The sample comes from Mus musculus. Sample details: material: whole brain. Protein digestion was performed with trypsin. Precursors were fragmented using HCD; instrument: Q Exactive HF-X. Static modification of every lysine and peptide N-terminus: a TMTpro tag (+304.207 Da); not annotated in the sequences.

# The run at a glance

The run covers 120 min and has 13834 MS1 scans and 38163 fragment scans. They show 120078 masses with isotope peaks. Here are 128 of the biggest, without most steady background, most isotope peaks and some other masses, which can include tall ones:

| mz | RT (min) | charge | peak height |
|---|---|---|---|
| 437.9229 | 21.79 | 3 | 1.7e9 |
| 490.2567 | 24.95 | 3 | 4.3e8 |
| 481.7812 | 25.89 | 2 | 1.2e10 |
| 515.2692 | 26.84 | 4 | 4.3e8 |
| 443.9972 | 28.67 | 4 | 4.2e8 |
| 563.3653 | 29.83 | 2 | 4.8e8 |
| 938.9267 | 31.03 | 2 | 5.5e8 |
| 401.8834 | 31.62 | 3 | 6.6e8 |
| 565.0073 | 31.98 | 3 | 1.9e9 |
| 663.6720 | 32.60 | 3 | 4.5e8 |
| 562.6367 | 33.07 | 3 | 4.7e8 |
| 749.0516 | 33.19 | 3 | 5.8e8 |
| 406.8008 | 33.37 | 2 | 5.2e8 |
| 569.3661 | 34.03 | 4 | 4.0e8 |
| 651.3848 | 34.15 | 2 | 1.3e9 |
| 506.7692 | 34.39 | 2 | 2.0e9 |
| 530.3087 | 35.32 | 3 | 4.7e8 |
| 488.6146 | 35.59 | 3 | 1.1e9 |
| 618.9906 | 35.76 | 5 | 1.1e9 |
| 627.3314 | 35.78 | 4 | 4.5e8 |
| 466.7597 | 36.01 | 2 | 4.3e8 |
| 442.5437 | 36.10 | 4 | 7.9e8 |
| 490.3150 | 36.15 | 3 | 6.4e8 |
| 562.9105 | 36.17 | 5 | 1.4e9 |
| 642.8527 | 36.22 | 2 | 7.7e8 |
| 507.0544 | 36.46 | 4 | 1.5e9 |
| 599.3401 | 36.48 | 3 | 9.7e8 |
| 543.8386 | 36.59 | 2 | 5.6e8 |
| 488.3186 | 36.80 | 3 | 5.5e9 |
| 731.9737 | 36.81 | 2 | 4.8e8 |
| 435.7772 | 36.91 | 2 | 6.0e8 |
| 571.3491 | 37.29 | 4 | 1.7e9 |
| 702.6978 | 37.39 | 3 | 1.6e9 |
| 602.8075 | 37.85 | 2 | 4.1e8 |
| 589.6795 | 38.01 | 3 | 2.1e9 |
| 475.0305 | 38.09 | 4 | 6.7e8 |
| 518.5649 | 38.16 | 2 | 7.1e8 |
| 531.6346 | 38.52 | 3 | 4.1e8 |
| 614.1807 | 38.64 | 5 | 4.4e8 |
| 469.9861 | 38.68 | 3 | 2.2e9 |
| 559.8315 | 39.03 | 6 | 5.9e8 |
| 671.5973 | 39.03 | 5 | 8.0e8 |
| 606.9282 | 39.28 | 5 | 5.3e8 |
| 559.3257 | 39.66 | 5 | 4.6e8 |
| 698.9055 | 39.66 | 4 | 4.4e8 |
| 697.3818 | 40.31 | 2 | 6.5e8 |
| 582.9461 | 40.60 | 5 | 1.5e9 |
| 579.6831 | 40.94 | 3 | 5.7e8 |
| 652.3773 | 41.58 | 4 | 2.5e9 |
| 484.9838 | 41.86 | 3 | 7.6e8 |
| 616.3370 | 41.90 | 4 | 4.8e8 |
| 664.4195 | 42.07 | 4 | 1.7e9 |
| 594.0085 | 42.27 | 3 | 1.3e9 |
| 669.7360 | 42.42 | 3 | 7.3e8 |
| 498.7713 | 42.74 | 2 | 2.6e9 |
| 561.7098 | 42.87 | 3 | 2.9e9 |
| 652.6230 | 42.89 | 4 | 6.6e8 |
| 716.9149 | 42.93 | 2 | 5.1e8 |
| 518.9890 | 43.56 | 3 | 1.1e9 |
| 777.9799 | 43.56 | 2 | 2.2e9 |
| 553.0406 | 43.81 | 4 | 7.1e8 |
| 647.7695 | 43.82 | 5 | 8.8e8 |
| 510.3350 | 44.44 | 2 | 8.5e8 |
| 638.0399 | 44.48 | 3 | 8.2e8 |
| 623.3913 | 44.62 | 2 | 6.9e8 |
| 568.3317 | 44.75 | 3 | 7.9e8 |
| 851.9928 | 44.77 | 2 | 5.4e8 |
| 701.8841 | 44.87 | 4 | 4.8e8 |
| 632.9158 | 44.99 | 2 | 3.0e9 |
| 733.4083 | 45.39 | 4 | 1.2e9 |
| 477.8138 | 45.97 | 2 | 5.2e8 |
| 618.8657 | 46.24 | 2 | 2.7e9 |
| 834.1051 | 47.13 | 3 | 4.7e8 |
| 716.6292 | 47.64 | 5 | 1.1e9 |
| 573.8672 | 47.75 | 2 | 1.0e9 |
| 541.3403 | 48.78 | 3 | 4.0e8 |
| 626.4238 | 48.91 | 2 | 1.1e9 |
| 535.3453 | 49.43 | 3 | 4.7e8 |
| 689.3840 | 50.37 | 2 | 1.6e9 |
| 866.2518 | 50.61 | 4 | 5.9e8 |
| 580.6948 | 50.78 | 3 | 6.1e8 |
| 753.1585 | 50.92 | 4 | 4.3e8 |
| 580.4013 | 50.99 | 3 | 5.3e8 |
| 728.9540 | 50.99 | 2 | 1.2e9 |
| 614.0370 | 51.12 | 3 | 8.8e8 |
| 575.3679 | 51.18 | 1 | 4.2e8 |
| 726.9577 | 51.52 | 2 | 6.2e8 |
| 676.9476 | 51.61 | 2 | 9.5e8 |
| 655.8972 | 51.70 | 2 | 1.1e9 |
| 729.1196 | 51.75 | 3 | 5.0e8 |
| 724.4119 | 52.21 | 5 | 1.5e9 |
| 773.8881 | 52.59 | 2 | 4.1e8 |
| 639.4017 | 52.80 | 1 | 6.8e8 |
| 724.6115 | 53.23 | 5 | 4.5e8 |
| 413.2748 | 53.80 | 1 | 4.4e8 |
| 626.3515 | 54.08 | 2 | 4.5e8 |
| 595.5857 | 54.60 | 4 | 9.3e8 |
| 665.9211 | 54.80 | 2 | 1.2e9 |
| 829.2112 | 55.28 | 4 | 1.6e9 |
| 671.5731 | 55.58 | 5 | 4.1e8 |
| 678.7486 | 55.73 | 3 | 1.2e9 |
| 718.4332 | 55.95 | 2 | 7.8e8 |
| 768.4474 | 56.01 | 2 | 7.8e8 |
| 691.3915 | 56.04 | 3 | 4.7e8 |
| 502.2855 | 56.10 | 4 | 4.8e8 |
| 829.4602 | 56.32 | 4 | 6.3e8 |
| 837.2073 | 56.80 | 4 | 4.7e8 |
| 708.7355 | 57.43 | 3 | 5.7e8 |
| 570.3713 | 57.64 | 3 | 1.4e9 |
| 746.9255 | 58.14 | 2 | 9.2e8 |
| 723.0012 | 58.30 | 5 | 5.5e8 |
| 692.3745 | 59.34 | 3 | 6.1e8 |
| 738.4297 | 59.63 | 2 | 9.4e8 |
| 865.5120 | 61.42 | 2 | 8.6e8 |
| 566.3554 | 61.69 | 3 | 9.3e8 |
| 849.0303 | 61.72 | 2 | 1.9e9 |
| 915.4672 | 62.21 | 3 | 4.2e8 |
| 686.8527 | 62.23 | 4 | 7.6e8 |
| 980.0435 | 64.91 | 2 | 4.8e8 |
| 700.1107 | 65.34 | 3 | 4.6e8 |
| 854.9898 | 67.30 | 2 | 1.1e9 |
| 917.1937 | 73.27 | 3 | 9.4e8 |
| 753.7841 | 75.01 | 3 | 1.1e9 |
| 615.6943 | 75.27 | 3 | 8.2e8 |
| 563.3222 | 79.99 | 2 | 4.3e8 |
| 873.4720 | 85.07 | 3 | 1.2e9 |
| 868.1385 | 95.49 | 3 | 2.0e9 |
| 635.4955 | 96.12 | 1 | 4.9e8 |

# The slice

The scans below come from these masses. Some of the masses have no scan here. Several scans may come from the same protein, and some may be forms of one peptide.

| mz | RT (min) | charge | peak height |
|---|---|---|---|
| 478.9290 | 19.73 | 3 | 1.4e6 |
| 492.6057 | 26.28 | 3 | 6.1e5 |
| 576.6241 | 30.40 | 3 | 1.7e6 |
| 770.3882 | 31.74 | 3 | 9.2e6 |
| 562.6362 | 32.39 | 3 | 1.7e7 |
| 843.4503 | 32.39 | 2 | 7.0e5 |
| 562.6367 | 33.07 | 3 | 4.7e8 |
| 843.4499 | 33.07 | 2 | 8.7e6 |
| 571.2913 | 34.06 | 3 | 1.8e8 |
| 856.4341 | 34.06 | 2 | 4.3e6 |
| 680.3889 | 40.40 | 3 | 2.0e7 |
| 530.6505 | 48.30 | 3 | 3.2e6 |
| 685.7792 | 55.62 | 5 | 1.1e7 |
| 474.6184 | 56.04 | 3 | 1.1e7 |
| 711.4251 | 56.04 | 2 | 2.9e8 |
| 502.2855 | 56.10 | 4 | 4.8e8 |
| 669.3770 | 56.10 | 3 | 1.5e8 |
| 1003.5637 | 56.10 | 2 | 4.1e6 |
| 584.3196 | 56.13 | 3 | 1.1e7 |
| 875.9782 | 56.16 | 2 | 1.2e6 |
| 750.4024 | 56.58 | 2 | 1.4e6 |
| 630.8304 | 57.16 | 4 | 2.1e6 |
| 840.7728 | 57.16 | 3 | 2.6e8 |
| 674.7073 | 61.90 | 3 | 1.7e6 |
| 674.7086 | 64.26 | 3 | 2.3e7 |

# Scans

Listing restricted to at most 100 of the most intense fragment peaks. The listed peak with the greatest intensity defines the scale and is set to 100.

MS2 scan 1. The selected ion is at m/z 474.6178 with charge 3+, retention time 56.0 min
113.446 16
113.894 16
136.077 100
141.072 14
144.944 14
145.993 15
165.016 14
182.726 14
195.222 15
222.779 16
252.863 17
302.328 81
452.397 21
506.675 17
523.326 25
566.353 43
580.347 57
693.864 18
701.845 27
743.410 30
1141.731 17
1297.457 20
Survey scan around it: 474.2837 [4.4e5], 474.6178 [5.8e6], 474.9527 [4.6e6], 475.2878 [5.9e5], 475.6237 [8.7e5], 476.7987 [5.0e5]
Suggested sequence: FAGYIDK 95%
Source protein: Neurofilament heavy polypeptide (Nefh, P19246)
Fragment ions: 136.08 [imm(Y)]; 580.35 [b3]; 566.35 [y2]; 743.41 [b4]; 523.33 [b2]

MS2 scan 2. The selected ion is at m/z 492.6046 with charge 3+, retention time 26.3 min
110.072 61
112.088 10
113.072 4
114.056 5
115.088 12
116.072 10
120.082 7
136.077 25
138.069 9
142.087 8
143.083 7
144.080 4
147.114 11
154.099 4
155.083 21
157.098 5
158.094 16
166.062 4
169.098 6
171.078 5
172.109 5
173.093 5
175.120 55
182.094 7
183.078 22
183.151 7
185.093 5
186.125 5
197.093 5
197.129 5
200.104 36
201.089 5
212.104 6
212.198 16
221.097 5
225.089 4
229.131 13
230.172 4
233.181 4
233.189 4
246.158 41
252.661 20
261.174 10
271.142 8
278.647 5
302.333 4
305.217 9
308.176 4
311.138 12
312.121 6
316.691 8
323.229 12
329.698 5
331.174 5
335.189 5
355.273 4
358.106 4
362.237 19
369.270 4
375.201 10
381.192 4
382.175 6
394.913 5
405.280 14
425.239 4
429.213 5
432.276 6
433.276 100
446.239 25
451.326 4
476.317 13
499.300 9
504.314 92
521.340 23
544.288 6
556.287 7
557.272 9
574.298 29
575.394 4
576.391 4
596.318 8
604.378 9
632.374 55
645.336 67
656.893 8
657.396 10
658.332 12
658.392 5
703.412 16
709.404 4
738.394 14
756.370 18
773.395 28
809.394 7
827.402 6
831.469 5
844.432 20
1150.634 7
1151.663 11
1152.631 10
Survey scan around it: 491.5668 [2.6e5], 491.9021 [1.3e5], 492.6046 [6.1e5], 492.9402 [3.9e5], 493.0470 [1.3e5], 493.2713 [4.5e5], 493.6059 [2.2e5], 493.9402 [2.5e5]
Suggested sequence: GAAQAQAQAEAR 99%
Source protein: Neurofilament heavy polypeptide (Nefh, P19246)
Fragment ions: 433.28 [b2]; 504.31 [b3]; 645.34 [y6]; 632.37 [b4]; 175.12 [y1]; 246.16 [y2]; 200.10 [AQ internal]; 574.30 [y5]; 773.40 [y7]; 446.24 [y4]; 183.08 [AE-18 internal]; 844.43 [y8]; 362.24 [b1]; 756.37 [y7-17]; 703.41 [b5]; 158.09 [y1-17]; 405.28 [a2]; 229.13 [y2-17]; 476.32 [a3]; 115.09 [AA-28 internal]; 375.20 [y3]; 112.09 [imm(R-17)]; 305.22 [intact tag]; 604.38 [a4]; 557.27 [y5-17]; 271.14 [AAQ internal]; 143.08 [AA internal]; 556.29 [y5-18]; 827.40 [y8-17]; 201.09 [AE internal]; 278.65 [y5-18(2+)]; 173.09 [AE-28 internal]; 429.21 [y4-17]; 831.47 [b6]; 172.11 [AQ-28 internal]

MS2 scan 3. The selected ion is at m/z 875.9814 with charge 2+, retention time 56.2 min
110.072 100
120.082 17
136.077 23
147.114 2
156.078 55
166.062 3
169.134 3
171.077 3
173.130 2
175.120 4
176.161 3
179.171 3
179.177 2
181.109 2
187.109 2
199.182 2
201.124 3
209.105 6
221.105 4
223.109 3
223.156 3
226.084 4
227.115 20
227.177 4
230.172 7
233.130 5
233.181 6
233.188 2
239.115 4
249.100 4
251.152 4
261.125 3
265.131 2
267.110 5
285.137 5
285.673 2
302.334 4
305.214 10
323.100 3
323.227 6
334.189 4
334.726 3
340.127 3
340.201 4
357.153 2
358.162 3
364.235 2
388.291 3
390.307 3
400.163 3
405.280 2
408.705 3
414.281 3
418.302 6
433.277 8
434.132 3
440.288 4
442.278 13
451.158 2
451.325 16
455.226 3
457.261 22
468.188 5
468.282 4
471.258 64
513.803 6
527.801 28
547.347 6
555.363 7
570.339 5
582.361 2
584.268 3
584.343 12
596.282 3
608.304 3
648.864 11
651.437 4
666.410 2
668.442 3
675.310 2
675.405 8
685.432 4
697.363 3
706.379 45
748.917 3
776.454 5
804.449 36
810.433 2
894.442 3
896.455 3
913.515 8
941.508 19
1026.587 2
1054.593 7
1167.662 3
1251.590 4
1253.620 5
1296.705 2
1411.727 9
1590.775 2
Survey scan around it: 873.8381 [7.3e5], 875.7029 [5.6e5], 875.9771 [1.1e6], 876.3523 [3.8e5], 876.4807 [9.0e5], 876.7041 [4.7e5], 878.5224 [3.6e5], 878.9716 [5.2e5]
Suggested sequence: LEQEHLLEDIAH 99%
Source protein: Neurofilament heavy polypeptide (Nefh, P19246)
Fragment ions: 110.07 [imm(H)]; 156.08 [y1]; 706.38 [b9(2+)]; 804.45 [b4]; 527.80 [b6(2+)]; 227.12 [y2]; 941.51 [b5]; 584.34 [b7(2+)]; 648.86 [b8(2+)]; 305.21 [intact tag]; 913.52 [a5]; 675.41 [b3]; 1054.59 [b6]; 547.35 [b2]; 418.30 [b1]; 209.11 [y2-18]; 776.45 [a4]; 267.11 [EH internal]; 251.15 [HL internal]; 249.10 [EH-18 internal]; 340.20 [y3]; 239.12 [EH-28 internal]; 227.18 [LL internal]; 223.16 [HL-28 internal]; 358.16 [LED internal]; 455.23 [y4]; 697.36 [y6]; 584.27 [y5]; 390.31 [a1]; 199.18 [LL-28 internal]; 364.24 [HLL internal]

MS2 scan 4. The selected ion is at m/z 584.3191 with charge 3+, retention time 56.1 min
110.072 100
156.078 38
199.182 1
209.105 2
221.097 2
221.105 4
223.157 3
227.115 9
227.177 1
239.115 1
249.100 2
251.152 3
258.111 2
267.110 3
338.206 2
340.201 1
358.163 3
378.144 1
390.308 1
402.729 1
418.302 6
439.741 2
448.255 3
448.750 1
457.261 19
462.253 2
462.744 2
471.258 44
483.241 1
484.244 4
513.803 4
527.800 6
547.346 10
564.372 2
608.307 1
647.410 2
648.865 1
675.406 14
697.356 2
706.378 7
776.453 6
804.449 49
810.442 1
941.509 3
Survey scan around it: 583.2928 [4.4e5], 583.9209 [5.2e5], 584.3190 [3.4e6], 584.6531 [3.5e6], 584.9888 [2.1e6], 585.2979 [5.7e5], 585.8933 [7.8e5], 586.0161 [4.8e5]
The same neutral mass as scan 3, in a different charge state and at about the same time. The peaks in common include scan 3's b5, b6(2+), b8(2+), b9(2+), y1, y2, y3 and y6.
Suggested sequence: LEQEHLLEDIAH 99%
Source protein: Neurofilament heavy polypeptide (Nefh, P19246)
Fragment ions: 110.07 [imm(H)]; 804.45 [b4]; 471.26 [b5(2+)]; 156.08 [y1]; 675.41 [b3]; 547.35 [b2]; 227.12 [y2]; 706.38 [b9(2+)]; 418.30 [b1]; 527.80 [b6(2+)]; 776.45 [a4]; 251.15 [HL internal]; 358.16 [LED internal]; 223.16 [HL-28 internal]; 941.51 [b5]; 267.11 [EH internal]; 462.25 [b5-18(2+)]; 209.11 [y2-18]; 249.10 [EH-18 internal]; 462.74 [b5-17(2+)]; 647.41 [a3]; 697.36 [y6]; 258.11 [EQ internal]; 340.20 [y3]; 199.18 [LL-28 internal]; 239.12 [EH-28 internal]; 227.18 [LL internal]; 648.87 [b8(2+)]; 390.31 [a1]; 810.44 [y7]

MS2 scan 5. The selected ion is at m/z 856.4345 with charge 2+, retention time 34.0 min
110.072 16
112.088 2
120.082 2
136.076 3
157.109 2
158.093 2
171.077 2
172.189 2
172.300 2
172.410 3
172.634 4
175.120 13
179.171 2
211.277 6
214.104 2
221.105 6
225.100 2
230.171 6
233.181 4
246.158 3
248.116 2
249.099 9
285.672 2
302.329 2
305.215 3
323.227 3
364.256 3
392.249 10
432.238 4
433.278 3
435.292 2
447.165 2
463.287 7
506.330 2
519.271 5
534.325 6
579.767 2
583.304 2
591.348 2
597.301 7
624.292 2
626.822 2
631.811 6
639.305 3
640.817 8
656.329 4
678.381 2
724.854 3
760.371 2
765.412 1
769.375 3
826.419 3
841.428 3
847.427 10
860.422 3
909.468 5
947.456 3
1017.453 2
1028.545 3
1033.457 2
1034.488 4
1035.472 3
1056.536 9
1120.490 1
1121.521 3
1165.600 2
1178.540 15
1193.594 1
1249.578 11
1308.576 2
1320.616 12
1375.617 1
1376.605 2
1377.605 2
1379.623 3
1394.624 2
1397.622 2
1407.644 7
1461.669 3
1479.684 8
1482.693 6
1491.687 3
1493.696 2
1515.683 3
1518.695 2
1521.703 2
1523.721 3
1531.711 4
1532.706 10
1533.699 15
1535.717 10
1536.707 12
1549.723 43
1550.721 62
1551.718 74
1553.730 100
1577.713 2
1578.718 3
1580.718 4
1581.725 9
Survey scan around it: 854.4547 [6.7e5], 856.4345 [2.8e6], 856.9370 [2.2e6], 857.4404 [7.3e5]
Suggested sequence: SAAGSSSGFHSWAR 99%
Source protein: Neurofilament heavy polypeptide (Nefh, P19246)
Fragment ions: 110.07 [imm(H)]; 1178.54 [y11]; 175.12 [y1]; 1320.62 [y13]; 1249.58 [y12]; 847.43 [precursor-18(2+)]; 392.25 [b1]; 1056.54 [b9]; 640.82 [b11(2+)]; 463.29 [b2]; 597.30 [b10(2+)]; 631.81 [b11-18(2+)]; 534.33 [b3]; 519.27 [y4]; 909.47 [b8]; 1034.49 [y9]; 432.24 [y3]; 656.33 [y5]; 305.22 [intact tag]; 947.46 [y8]; 1121.52 [y10]; 860.42 [y7]; 769.38 [b13(2+)]; 724.85 [b12-18(2+)]; 1028.55 [a9]; 246.16 [y2]; 639.31 [y5-17]; 364.26 [a1]; 591.35 [b4]; 506.33 [a3]; 112.09 [imm(R-17)]; 120.08 [imm(F)]; 678.38 [b5]; 760.37 [b13-18(2+)]; 157.11 [y1-18]; 158.09 [y1-17]; 1165.60 [a10]; 435.29 [a2]; 1017.45 [y9-17]; 765.41 [b6]; 1193.59 [b10]

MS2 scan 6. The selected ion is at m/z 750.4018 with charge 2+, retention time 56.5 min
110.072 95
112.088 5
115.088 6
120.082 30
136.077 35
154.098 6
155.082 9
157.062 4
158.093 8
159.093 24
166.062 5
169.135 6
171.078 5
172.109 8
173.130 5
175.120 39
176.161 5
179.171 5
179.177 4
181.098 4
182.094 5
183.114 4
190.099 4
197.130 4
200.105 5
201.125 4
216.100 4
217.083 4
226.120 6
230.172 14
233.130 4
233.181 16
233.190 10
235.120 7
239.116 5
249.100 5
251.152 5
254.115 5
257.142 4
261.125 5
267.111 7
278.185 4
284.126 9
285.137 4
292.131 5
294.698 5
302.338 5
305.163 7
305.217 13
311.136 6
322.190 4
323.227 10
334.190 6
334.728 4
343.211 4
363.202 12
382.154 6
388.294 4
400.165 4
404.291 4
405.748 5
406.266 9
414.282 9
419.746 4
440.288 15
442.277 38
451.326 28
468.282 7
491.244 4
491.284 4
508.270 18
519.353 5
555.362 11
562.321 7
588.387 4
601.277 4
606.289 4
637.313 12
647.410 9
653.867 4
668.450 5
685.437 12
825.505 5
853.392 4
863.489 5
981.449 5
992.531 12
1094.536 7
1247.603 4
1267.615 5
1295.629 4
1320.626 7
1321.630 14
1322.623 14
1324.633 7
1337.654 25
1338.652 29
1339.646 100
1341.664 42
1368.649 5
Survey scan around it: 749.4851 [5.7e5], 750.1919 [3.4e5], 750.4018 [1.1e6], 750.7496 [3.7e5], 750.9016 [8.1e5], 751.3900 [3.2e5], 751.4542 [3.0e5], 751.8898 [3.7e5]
Suggested sequence: TLQSEEWFR 99%
Source protein: Neurofilament heavy polypeptide (Nefh, P19246)
Fragment ions: 175.12 [y1]; 120.08 [imm(F)]; 159.09 [imm(W)]; 508.27 [y3]; 305.22 [intact tag]; 992.53 [b6]; 637.31 [y4]; 406.27 [b1]; 647.41 [b3]; 158.09 [y1-17]; 305.16 [y2-17]; 1094.54 [y8]; 981.45 [y7]; 863.49 [b5]; 112.09 [imm(R-17)]; 519.35 [b2]; 853.39 [y6]; 322.19 [y2]; 491.24 [y3-17]

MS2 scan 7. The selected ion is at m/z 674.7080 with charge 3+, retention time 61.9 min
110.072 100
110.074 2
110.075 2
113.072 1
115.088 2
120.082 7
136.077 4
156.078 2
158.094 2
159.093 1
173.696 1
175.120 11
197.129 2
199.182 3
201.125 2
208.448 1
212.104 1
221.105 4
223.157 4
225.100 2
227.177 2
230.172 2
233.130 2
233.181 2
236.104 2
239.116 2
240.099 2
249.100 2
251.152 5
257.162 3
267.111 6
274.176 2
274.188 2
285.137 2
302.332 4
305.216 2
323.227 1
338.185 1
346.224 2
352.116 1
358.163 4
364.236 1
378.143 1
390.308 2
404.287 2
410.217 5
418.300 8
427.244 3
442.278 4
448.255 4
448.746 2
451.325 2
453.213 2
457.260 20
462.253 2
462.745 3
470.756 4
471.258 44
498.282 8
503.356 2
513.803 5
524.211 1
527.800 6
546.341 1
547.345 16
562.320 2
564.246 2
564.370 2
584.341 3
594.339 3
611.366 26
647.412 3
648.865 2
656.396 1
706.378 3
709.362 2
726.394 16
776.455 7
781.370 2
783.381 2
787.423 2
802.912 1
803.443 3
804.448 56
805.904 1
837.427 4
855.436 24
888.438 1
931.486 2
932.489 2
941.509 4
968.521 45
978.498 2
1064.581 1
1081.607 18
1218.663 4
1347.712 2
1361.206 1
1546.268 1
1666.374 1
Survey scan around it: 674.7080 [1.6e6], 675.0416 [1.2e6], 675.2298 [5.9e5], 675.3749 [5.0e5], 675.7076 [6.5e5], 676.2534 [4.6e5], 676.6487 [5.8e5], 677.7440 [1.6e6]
Relative to scan 3, this peptide measures about 271.15 Da heavier. Recurring here: that scan's b1, b2, b4, b5, b6(2+), b7(2+), b8(2+) and b9(2+). Moved by the same mass: scan 3's y2 to 498.28 (y4 here), y3 to 611.37 (y5 here), y4 to 726.39 (y6 here), y5 to 855.44 (y7 here), y6 to 968.52 (y8 here).
Suggested sequence: LEQEHLLEDIAH(+15.99)VR 90%
Source protein: Neurofilament heavy polypeptide (Nefh, P19246)
Fragment ions: 110.07 [imm(H)]; 804.45 [b4]; 968.52 [y8]; 471.26 [b5(2+)]; 611.37 [y5]; 855.44 [y7]; 1081.61 [y9]; 547.35 [b2]; 726.39 [y6]; 175.12 [y1]; 418.30 [b1]; 498.28 [y4]; 776.46 [a4]; 527.80 [b6(2+)]; 267.11 [EH internal]; 410.22 [y3-17]; 251.15 [HL internal]; 1218.66 [y10]; 837.43 [y7-18]; 223.16 [HL-28 internal]; 941.51 [b5]; 358.16 [LED internal]; 706.38 [b9(2+)]; 647.41 [a3]; 257.16 [y2-17]; 594.34 [y5-17]; 584.34 [b7(2+)]; 427.24 [y3]; 199.18 [LL-28 internal]; 462.75 [b5-17(2+)]; 648.87 [b8(2+)]; 462.25 [b5-18(2+)]; 787.42 [b4-17]; 305.22 [intact tag]; 249.10 [EH-18 internal]; 158.09 [y1-17]; 274.19 [y2]; 1347.71 [y11]; 239.12 [EH-28 internal]; 453.21 [DIAH(+15.99) internal]; 390.31 [a1]; 225.10 [AH(+15.99) internal]; 709.36 [y6-17]; 227.18 [LL internal]; 364.24 [HLL internal]; 802.91 [y13(2+)]; 338.19 [IAH(+15.99) internal]; 1064.58 [y9-17]; 524.21 [EQEH internal]

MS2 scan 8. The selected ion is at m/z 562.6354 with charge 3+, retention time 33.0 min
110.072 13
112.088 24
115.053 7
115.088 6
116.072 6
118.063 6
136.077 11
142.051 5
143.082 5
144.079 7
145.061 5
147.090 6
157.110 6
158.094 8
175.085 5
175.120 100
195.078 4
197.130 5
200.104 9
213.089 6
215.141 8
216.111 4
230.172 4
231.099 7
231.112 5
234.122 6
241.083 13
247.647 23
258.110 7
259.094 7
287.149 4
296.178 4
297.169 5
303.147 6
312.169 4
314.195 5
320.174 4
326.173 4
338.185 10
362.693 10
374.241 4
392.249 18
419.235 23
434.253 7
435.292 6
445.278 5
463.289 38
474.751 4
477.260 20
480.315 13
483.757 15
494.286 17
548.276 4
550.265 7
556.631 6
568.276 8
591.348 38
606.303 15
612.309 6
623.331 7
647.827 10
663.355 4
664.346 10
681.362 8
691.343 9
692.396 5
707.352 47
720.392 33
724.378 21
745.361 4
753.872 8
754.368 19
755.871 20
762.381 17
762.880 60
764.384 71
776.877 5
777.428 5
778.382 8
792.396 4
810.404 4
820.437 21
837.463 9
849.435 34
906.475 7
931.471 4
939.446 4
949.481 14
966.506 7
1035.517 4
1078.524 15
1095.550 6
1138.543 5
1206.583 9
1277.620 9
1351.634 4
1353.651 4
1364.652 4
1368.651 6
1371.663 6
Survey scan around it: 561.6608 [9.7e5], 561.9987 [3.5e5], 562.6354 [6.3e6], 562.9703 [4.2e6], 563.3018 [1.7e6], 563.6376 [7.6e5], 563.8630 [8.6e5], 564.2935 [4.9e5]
Suggested sequence: SAQEEITEYRR 99%
Source protein: Neurofilament heavy polypeptide (Nefh, P19246)
Fragment ions: 175.12 [y1]; 707.35 [y5-17]; 591.35 [b3]; 463.29 [b2]; 849.44 [b5]; 720.39 [b4]; 112.09 [imm(R-17)]; 247.65 [y3(2+)]; 419.24 [y6(2+)]; 724.38 [y5]; 820.44 [y6-17]; 477.26 [y3-17]; 392.25 [b1]; 494.29 [y3]; 1078.52 [y8-17]; 606.30 [y4-17]; 483.76 [y7(2+)]; 949.48 [y7-17]; 241.08 [EE-18 internal]; 136.08 [imm(Y)]; 362.69 [y5(2+)]; 647.83 [y10(2+)]; 837.46 [y6]; 1277.62 [y10-17]; 200.10 [AQ internal]; 1206.58 [y9-17]; 158.09 [y1-17]; 215.14 [IT internal]; 623.33 [y4]; 259.09 [EE internal]; 231.10 [TE internal]; 550.27 [TEYR internal]; 966.51 [y7]; 258.11 [QE internal]; 612.31 [y9(2+)]; 157.11 [y1-18]; 213.09 [TE-18 internal]; 556.63 [precursor-18(3+)]; 1095.55 [y8]; 435.29 [a2]; 314.20 [y2-17]; 692.40 [a4]; 445.28 [b2-18]; 197.13 [IT-18 internal]; 474.75 [y7-18(2+)]; 548.28 [y8(2+)]; 320.17 [YR internal]; 312.17 [y4(2+)]

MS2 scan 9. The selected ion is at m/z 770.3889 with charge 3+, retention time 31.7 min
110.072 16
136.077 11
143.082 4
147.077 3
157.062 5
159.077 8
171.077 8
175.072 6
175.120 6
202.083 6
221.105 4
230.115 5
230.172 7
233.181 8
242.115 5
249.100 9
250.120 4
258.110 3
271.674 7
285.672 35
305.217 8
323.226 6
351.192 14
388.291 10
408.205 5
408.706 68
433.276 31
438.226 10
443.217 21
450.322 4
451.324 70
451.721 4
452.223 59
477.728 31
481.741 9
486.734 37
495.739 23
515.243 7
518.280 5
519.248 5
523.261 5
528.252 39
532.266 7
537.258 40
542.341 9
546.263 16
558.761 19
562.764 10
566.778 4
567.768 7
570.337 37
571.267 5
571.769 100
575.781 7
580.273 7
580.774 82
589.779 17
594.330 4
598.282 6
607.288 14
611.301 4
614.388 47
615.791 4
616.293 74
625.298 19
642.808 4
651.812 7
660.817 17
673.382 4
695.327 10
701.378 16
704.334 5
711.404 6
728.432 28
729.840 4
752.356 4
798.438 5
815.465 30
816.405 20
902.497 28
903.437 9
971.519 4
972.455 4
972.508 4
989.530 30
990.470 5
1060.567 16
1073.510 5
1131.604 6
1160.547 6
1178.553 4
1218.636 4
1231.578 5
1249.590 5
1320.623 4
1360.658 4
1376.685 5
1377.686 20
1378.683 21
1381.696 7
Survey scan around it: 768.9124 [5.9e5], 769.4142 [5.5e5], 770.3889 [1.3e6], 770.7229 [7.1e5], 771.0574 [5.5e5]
Suggested sequence: no reliable match

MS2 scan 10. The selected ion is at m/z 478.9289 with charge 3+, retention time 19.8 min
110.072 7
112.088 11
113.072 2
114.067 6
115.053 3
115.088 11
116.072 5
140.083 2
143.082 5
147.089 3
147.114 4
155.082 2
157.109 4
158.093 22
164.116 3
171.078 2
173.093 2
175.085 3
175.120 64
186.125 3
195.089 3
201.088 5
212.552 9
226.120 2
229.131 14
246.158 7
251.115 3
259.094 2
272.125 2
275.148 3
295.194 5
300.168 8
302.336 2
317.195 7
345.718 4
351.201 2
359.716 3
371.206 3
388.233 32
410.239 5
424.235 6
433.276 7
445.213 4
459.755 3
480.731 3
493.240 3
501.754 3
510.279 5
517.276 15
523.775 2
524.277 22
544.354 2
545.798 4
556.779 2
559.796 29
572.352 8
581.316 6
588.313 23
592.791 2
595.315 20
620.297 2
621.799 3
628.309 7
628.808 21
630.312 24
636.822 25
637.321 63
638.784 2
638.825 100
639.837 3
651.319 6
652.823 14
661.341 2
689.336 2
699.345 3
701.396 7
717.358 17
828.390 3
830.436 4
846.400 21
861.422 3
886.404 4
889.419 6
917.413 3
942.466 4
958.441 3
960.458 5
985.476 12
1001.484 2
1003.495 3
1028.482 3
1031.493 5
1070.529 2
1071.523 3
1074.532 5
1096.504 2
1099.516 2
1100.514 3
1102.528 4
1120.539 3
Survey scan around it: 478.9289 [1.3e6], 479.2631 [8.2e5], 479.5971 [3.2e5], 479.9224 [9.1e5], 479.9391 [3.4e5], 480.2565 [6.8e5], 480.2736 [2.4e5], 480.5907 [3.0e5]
Suggested sequence: QREEAEAAAR 99%
Source protein: Neurofilament heavy polypeptide (Nefh, P19246)
Fragment ions: 175.12 [y1]; 388.23 [y4]; 559.80 [b7(2+)]; 588.31 [y6]; 158.09 [y1-17]; 524.28 [b6(2+)]; 846.40 [y8]; 595.32 [b8(2+)]; 717.36 [y7]; 517.28 [y5]; 229.13 [y2-17]; 985.48 [y9-17]; 115.09 [AA-28 internal]; 112.09 [imm(R-17)]; 300.17 [y3-17]; 572.35 [b2-17]; 317.20 [y3]; 433.28 [b1]; 701.40 [b3-17]; 246.16 [y2]; 424.24 [b4(2+)]; 143.08 [AA internal]; 295.19 [b2(2+)]; 201.09 [EA internal]; 157.11 [y1-18]; 830.44 [b4-17]; 501.75 [y9(2+)]; 493.24 [y9-17(2+)]; 828.39 [y8-18]; 371.21 [y4-17]; 459.76 [b5(2+)]; 699.35 [y7-18]; 359.72 [b3(2+)]; 351.20 [b3-17(2+)]; 272.13 [AEA internal]; 259.09 [EE internal]; 173.09 [EA-28 internal]

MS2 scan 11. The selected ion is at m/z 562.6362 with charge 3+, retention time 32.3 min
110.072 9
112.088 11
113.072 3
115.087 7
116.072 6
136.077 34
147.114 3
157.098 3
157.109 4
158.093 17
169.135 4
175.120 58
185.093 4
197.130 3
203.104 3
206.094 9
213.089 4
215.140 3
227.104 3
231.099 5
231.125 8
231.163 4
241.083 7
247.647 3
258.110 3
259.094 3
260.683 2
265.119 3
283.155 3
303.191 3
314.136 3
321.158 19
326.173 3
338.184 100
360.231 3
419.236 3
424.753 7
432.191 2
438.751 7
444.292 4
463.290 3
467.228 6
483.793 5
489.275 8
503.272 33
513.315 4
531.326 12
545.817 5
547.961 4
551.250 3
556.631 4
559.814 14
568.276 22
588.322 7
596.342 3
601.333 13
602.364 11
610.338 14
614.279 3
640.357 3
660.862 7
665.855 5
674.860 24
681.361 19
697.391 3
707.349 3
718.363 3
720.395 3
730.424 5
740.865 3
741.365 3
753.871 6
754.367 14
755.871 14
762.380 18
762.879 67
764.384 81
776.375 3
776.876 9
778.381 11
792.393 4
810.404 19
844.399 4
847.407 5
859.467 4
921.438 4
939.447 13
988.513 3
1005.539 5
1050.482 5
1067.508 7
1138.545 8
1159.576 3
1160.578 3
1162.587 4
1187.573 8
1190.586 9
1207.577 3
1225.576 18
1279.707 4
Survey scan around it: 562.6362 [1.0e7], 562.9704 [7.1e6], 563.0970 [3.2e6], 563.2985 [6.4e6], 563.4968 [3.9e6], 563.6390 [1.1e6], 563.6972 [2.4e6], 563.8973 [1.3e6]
Suggested sequence: RSAQEEITEYR 99%
Source protein: Neurofilament heavy polypeptide (Nefh, P19246)
Fragment ions: 338.18 [y2]; 175.12 [y1]; 136.08 [imm(Y)]; 503.27 [b6(2+)]; 674.86 [b9(2+)]; 568.28 [y4]; 321.16 [y2-17]; 681.36 [y5]; 810.40 [y6]; 1225.58 [y10]; 158.09 [y1-17]; 610.34 [b8(2+)]; 559.81 [b7(2+)]; 939.45 [y7]; 601.33 [b8-18(2+)]; 531.33 [b2-17]; 112.09 [imm(R-17)]; 602.36 [b3-17]; 1138.55 [y9]; 1067.51 [y8]; 438.75 [b5(2+)]; 241.08 [EE-18 internal]; 467.23 [y3]; 231.10 [TE internal]; 730.42 [b4-17]; 1050.48 [y8-17]; 1005.54 [b6]; 665.86 [b9-18(2+)]; 859.47 [b5-17]; 556.63 [precursor-18(3+)]; 921.44 [y7-18]; 792.39 [y6-18]; 157.11 [y1-18]; 213.09 [TE-18 internal]; 231.16 [b1(2+)]; 197.13 [IT-18 internal]; 215.14 [IT internal]; 551.25 [y4-17]; 988.51 [b6-17]; 258.11 [QE internal]; 1207.58 [y10-18]; 203.10 [TE-28 internal]; 259.09 [EE internal]

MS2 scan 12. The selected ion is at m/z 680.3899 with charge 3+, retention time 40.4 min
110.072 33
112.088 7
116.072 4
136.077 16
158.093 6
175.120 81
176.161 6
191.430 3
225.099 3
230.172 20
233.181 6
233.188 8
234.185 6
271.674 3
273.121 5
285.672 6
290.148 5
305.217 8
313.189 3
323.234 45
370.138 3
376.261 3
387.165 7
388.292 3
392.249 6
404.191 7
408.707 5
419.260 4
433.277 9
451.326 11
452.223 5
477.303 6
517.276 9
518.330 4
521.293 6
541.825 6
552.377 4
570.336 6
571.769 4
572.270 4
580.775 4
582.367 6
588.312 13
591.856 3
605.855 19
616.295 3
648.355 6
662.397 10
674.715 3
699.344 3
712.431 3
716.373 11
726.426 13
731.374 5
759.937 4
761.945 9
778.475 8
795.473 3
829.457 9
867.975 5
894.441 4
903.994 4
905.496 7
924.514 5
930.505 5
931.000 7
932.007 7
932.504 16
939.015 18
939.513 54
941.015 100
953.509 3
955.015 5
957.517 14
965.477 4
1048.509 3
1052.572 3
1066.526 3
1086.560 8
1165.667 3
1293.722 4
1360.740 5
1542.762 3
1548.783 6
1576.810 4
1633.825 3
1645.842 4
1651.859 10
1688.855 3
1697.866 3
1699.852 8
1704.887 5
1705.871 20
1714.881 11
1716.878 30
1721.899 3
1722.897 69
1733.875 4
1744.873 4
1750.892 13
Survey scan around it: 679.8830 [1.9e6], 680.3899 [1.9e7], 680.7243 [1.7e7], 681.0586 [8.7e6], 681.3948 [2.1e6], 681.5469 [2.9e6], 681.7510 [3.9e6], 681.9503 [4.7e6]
Suggested sequence: SEKEQLQALNDR 99%
Source protein: Neurofilament heavy polypeptide (Nefh, P19246)
Fragment ions: 175.12 [y1]; 939.51 [y8-18]; 605.86 [b5(2+)]; 957.52 [y8]; 726.43 [b7(2+)]; 588.31 [y5]; 716.37 [y6]; 662.40 [b6(2+)]; 829.46 [y7]; 761.95 [b8(2+)]; 517.28 [y4]; 1086.56 [y9]; 305.22 [intact tag]; 404.19 [y3]; 112.09 [imm(R-17)]; 387.17 [y3-17]; 541.83 [b4(2+)]; 477.30 [b3(2+)]; 521.29 [b2]; 392.25 [b1]; 158.09 [y1-17]; 924.51 [b11-17(2+)]; 290.15 [y2]; 273.12 [y2-17]; 759.94 [y10(2+)]; 699.34 [y6-17]; 674.72 [precursor-17(3+)]; 313.19 [LQA internal]

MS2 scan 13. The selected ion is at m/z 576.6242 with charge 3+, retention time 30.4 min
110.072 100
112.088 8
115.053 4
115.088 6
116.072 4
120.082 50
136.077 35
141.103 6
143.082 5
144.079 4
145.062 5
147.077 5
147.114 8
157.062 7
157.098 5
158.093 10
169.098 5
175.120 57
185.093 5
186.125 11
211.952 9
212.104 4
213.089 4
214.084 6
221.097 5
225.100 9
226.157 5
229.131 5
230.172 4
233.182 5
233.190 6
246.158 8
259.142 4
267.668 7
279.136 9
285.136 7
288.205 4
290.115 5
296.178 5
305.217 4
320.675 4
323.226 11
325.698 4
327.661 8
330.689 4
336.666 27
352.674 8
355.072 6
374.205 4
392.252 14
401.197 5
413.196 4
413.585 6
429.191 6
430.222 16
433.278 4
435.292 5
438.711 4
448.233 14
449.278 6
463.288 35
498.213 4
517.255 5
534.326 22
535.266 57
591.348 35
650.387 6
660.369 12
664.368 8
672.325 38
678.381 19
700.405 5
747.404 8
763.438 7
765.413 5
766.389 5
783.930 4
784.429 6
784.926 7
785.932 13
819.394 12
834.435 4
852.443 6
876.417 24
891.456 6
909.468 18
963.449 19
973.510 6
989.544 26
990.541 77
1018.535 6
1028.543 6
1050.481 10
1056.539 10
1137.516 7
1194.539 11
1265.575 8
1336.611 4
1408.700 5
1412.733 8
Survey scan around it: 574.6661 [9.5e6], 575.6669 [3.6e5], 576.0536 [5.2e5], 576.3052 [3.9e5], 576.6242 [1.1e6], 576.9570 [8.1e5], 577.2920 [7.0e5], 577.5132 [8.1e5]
Compared with scan 5, this peptide measures about 16.00 Da heavier. The peaks in common include scan 5's b3, b4, b5, b6, b8, b9, y1 and y2. Moved by the same mass: that scan's y3 to 448.23, y4 to 535.27, y5 to 672.33, y7 to 876.42, y8 to 963.45.
Suggested sequence: SAAGSSSGFHSW(+15.99)AR 90%
Source protein: Neurofilament heavy polypeptide (Nefh, P19246)
Fragment ions: 110.07 [imm(H)]; 175.12 [y1]; 535.27 [y4]; 120.08 [imm(F)]; 672.33 [y5]; 591.35 [b4]; 463.29 [b2]; 336.67 [y5(2+)]; 876.42 [y7]; 534.33 [b3]; 678.38 [b5]; 963.45 [y8]; 909.47 [b8]; 430.22 [y3-18]; 392.25 [b1]; 448.23 [y3]; 819.39 [y6]; 660.37 [b5-18]; 1194.54 [y11]; 158.09 [y1-17]; 1050.48 [y9]; 1056.54 [b9]; 225.10 [HS internal]; 1265.58 [y12]; 747.40 [b6-18]; 112.09 [imm(R-17)]; 327.66 [y5-18(2+)]; 246.16 [y2]; 285.14 [FH internal]; 1137.52 [y10]; 1028.54 [a9]; 891.46 [b8-18]; 650.39 [a5]; 429.19 [SGFH internal]; 115.09 [AA-28 internal]; 852.44 [b7]; 143.08 [AA internal]; 401.20 [y6-18(2+)]; 145.06 [GS internal]; 290.12 [SW(+15.99) internal]; 229.13 [y2-17]; 765.41 [b6]; 517.26 [y4-18]; 435.29 [a2]; 305.22 [intact tag]; 1336.61 [y13]; 498.21 [HSW(+15.99)A internal]; 834.44 [b7-18]; 438.71 [y7(2+)]

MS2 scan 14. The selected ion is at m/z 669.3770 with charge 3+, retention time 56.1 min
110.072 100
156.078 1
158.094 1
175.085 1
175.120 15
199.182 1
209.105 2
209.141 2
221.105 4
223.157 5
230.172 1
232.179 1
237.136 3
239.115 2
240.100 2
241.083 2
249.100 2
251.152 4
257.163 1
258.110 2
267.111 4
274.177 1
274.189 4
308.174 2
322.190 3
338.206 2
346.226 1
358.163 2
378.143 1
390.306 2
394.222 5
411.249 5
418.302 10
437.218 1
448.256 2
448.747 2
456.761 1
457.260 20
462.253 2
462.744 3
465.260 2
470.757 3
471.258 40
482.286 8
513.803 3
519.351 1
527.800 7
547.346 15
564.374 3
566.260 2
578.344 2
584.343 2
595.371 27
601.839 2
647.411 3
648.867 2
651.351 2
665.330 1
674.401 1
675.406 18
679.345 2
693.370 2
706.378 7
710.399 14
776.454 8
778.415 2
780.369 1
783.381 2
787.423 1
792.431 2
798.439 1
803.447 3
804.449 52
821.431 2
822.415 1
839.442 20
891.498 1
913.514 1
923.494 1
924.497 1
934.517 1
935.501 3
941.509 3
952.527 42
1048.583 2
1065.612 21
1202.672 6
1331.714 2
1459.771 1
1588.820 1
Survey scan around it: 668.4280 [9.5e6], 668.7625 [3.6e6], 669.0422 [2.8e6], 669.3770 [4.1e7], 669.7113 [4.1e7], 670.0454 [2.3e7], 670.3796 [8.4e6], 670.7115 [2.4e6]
Against scan 7, this peptide measures about 15.99 Da lighter. The peaks in common include that scan's b5, b5(2+), b6(2+), b7(2+), b8(2+), b9(2+), y1 and y2. Moved by the same mass: scan 7's y3 to 411.25, y4 to 482.29, y5 to 595.37, y6 to 710.40, y7 to 839.44.
Suggested sequence: LEQEHLLEDIAHVR 99%
Source protein: Neurofilament heavy polypeptide (Nefh, P19246)
Fragment ions: 110.07 [imm(H)]; 804.45 [b4]; 952.53 [y8]; 471.26 [b5(2+)]; 595.37 [y5]; 1065.61 [y9]; 839.44 [y7]; 675.41 [b3]; 547.35 [b2]; 175.12 [y1]; 710.40 [y6]; 418.30 [b1]; 482.29 [y4]; 776.45 [a4]; 527.80 [b6(2+)]; 706.38 [b9(2+)]; 1202.67 [y10]; 394.22 [y3-17]; 223.16 [HL-28 internal]; 411.25 [y3]; 251.15 [HL internal]; 274.19 [y2]; 267.11 [EH internal]; 935.50 [y8-17]; 237.14 [HV internal]; 941.51 [b5]; 462.74 [b5-17(2+)]; 322.19 [IAH internal]; 647.41 [a3]; 465.26 [y4-17]; 249.10 [EH-18 internal]; 209.11 [AH internal]; 821.43 [y7-18]; 239.12 [EH-28 internal]; 258.11 [EQ internal]; 1331.71 [y11]; 601.84 [y10(2+)]; 578.34 [y5-17]; 584.34 [b7(2+)]; 308.17 [AHV internal]; 462.25 [b5-18(2+)]; 648.87 [b8(2+)]; 693.37 [y6-17]; 240.10 [EQ-18 internal]; 358.16 [LED internal]; 390.31 [a1]; 209.14 [HV-28 internal]; 1048.58 [y9-17]; 924.50 [b5-18 isotope]; 787.42 [b4-17]; 437.22 [DIAH internal]; 923.49 [b5-18]; 158.09 [y1-17]; 257.16 [y2-17]; 519.35 [a2]; 934.52 [y8-18]; 913.51 [a5]; 822.42 [y7-17]; 1588.82 [y13]; 1459.77 [y12]; 798.44 [b11(2+)]

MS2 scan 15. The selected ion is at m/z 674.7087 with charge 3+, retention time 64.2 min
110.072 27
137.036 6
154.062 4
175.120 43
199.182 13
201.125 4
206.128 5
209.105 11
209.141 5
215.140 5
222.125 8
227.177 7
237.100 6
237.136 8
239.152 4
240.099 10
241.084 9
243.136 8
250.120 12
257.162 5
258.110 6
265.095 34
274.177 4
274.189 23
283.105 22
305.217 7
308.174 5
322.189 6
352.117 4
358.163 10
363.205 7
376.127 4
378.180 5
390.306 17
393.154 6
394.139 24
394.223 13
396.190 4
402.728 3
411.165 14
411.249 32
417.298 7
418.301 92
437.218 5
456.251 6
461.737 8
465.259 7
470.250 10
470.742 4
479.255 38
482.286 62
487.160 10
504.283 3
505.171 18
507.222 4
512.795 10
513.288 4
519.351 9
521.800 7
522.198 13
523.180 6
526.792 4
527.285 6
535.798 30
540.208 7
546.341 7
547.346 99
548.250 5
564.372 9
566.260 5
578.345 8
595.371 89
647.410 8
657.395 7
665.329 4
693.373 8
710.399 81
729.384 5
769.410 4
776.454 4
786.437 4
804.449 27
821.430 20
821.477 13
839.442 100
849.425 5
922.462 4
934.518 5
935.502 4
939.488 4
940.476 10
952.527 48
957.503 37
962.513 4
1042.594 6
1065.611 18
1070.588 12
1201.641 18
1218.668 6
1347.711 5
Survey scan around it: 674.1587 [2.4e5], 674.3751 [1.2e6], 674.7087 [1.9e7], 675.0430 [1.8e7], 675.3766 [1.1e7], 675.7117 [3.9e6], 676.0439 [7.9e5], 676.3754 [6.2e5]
Same precursor as scan 7, but 2 min later. A modification may sit on another residue here, which would move the fragments between the two sites. The peaks in common include that scan's b1, b2, b4, y1, y2, y10 and y11.
Suggested sequence: LEQEH(+15.99)LLEDIAHVR 90%
Source protein: Neurofilament heavy polypeptide (Nefh, P19246)
Fragment ions: 839.44 [y7]; 547.35 [b2]; 418.30 [b1]; 595.37 [y5]; 710.40 [y6]; 482.29 [y4]; 952.53 [y8]; 175.12 [y1]; 479.26 [b5(2+)]; 957.50 [b5]; 265.10 [EH(+15.99)-18 internal]; 411.25 [y3]; 535.80 [b6(2+)]; 110.07 [imm(H)]; 804.45 [b4]; 274.19 [y2]; 283.11 [EH(+15.99) internal]; 821.43 [y7-18]; 1201.64 [y10-17]; 1065.61 [y9]; 390.31 [a1]; 411.17 [QEH(+15.99) internal]; 394.22 [y3-17]; 199.18 [LL-28 internal]; 1070.59 [b6]; 209.11 [AH internal]; 470.25 [b5-18(2+)]; 358.16 [LED internal]; 940.48 [b5-17]; 240.10 [EQ-18 internal]; 519.35 [a2]; 237.14 [HV internal]; 578.35 [y5-17]; 693.37 [y6-17]; 647.41 [a3]; 243.14 [LE internal]; 305.22 [intact tag]; 657.40 [b3-18]; 465.26 [y4-17]; 227.18 [LL internal]; 540.21 [EQEH(+15.99) internal]; 258.11 [EQ internal]; 393.15 [QEH(+15.99)-18 internal]; 527.29 [b6-17(2+)]; 322.19 [IAH internal]; 1042.59 [a6]; 1218.67 [y10]; 308.17 [AHV internal]; 437.22 [DIAH internal]; 257.16 [y2-17]; 1347.71 [y11]; 729.38 [y12-18(2+)]; 206.13 [y3(2+)]; 378.18 [EH(+15.99)L-18 internal]; 215.14 [LE-28 internal]; 209.14 [HV-28 internal]; 934.52 [y8-18]; 526.79 [b6-18(2+)]; 776.45 [a4]; 470.74 [b5-17(2+)]; 396.19 [EH(+15.99)L internal]; 935.50 [y8-17]; 939.49 [b5-18]; 786.44 [b4-18]

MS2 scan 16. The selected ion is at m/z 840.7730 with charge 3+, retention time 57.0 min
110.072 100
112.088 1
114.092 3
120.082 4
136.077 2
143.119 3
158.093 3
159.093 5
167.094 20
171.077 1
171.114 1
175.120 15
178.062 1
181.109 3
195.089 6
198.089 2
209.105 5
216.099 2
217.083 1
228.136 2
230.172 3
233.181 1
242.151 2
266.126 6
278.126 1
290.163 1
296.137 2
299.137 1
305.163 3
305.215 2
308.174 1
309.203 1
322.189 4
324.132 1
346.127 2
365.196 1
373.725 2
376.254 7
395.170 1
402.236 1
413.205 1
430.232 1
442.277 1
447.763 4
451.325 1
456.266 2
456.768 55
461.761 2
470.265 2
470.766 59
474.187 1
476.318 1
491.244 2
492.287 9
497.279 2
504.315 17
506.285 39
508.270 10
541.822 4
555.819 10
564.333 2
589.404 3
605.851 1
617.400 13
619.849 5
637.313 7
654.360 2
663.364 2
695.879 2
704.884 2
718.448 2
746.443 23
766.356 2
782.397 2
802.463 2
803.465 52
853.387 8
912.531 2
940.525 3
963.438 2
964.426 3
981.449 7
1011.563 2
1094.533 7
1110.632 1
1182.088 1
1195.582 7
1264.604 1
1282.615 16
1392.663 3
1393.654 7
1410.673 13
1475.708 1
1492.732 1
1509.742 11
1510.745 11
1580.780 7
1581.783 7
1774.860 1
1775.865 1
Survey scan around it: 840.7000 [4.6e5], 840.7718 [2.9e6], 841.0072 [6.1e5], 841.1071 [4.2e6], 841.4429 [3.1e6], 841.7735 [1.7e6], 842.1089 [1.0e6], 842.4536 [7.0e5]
Against scan 6, the neutral mass is about 1020.51 Da heavier. The peaks in common include that scan's y1, y2, y3, y4, y6, y7 and y8.
Suggested sequence: AQLEGHAVQSTLQSEEWFR 99%
Source protein: Neurofilament heavy polypeptide (Nefh, P19246)
Fragment ions: 110.07 [imm(H)]; 470.77 [b6(2+)]; 803.47 [b5]; 506.29 [b7(2+)]; 746.44 [b4]; 167.09 [GH-28 internal]; 504.32 [b2]; 1282.62 [y10]; 175.12 [y1]; 1410.67 [y11]; 617.40 [b3]; 1510.75 [y12 isotope]; 1509.74 [y12]; 555.82 [b8(2+)]; 508.27 [y3]; 853.39 [y6]; 637.31 [y4]; 1581.78 [y13 isotope]; 376.25 [b1]; 981.45 [y7]; 1094.53 [y8]; 1580.78 [y13]; 1195.58 [y9]; 1393.65 [y11-17]; 266.13 [GHA internal]; 195.09 [GH internal]; 209.11 [HA internal]; 619.85 [b9(2+)]; 159.09 [imm(W)]; 120.08 [imm(F)]; 322.19 [y2]; 305.16 [y2-17]; 1392.66 [y11-18]; 964.43 [y7-17]; 940.53 [b6]; 589.40 [a3]; 181.11 [HA-28 internal]; 143.12 [AV-28 internal]; 158.09 [y1-17]; 718.45 [a4]; 766.36 [y5]; 242.15 [QL internal]; 305.22 [intact tag]; 497.28 [b7-18(2+)]; 963.44 [y7-18]; 1011.56 [b7]; 654.36 [b10-18(2+)]; 912.53 [a6]; 491.24 [y3-17]; 216.10 [QS internal]; 198.09 [QS-18 internal]; 461.76 [b6-18(2+)]; 663.36 [b10(2+)]; 704.88 [b11-18(2+)]; 346.13 [SEE internal]; 228.14 [VQ internal]; 476.32 [a2]; 365.20 [GHAV internal]; 171.11 [AV internal]; 1775.87 [y15 isotope]; 324.13 [EGH internal]; 112.09 [imm(R-17)]; 395.17 [EGHA internal]; 1264.60 [y10-18]; 308.17 [HAV internal]; 430.23 [QSTL internal]; 474.19 [QSEE internal]; 1774.86 [y15]; 1110.63 [b8]; 217.08 [SE internal]

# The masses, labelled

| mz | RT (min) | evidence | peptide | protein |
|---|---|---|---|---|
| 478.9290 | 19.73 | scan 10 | QREEAEAAAR | Nefh |
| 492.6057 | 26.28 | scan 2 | GAAQAQAQAEAR | Nefh |
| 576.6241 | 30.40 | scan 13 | SAAGSSSGFHSW(+15.99)AR | Nefh |
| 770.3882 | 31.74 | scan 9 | no label | - |
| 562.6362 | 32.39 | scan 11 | RSAQEEITEYR | Nefh |
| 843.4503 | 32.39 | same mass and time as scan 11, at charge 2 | RSAQEEITEYR | Nefh |
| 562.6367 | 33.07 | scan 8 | SAQEEITEYRR | Nefh |
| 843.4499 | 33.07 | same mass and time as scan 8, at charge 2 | SAQEEITEYRR | Nefh |
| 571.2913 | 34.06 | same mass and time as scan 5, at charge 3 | SAAGSSSGFHSWAR | Nefh |
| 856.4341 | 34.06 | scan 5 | SAAGSSSGFHSWAR | Nefh |
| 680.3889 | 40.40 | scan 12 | SEKEQLQALNDR | Nefh |
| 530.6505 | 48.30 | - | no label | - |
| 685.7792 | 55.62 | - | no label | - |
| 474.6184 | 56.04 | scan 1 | FAGYIDK | Nefh |
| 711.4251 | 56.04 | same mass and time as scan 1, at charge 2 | FAGYIDK | Nefh |
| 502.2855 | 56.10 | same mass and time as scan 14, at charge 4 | LEQEHLLEDIAHVR | Nefh |
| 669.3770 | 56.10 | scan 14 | LEQEHLLEDIAHVR | Nefh |
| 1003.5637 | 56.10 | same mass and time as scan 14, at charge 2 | LEQEHLLEDIAHVR | Nefh |
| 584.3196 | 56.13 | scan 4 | LEQEHLLEDIAH | Nefh |
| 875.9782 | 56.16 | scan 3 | LEQEHLLEDIAH | Nefh |
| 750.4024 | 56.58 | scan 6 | TLQSEEWFR | Nefh |
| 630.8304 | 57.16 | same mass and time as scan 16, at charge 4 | AQLEGHAVQSTLQSEEWFR | Nefh |
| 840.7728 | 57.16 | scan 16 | AQLEGHAVQSTLQSEEWFR | Nefh |
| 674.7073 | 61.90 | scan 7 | LEQEHLLEDIAH(+15.99)VR | Nefh |
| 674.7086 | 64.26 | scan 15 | LEQEH(+15.99)LLEDIAHVR | Nefh |

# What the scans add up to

- Scans 1, 2, 3, 4, 5, 6, 7, 8, 10, 11, 12, 13, 14, 15 and 16: 11 peptides of Neurofilament heavy polypeptide (Nefh, P19246). These scans cover residues 39-52, 94-112, 167-180, 189-198, 247-258, 274-292 and 310-321 of its 1090 residues.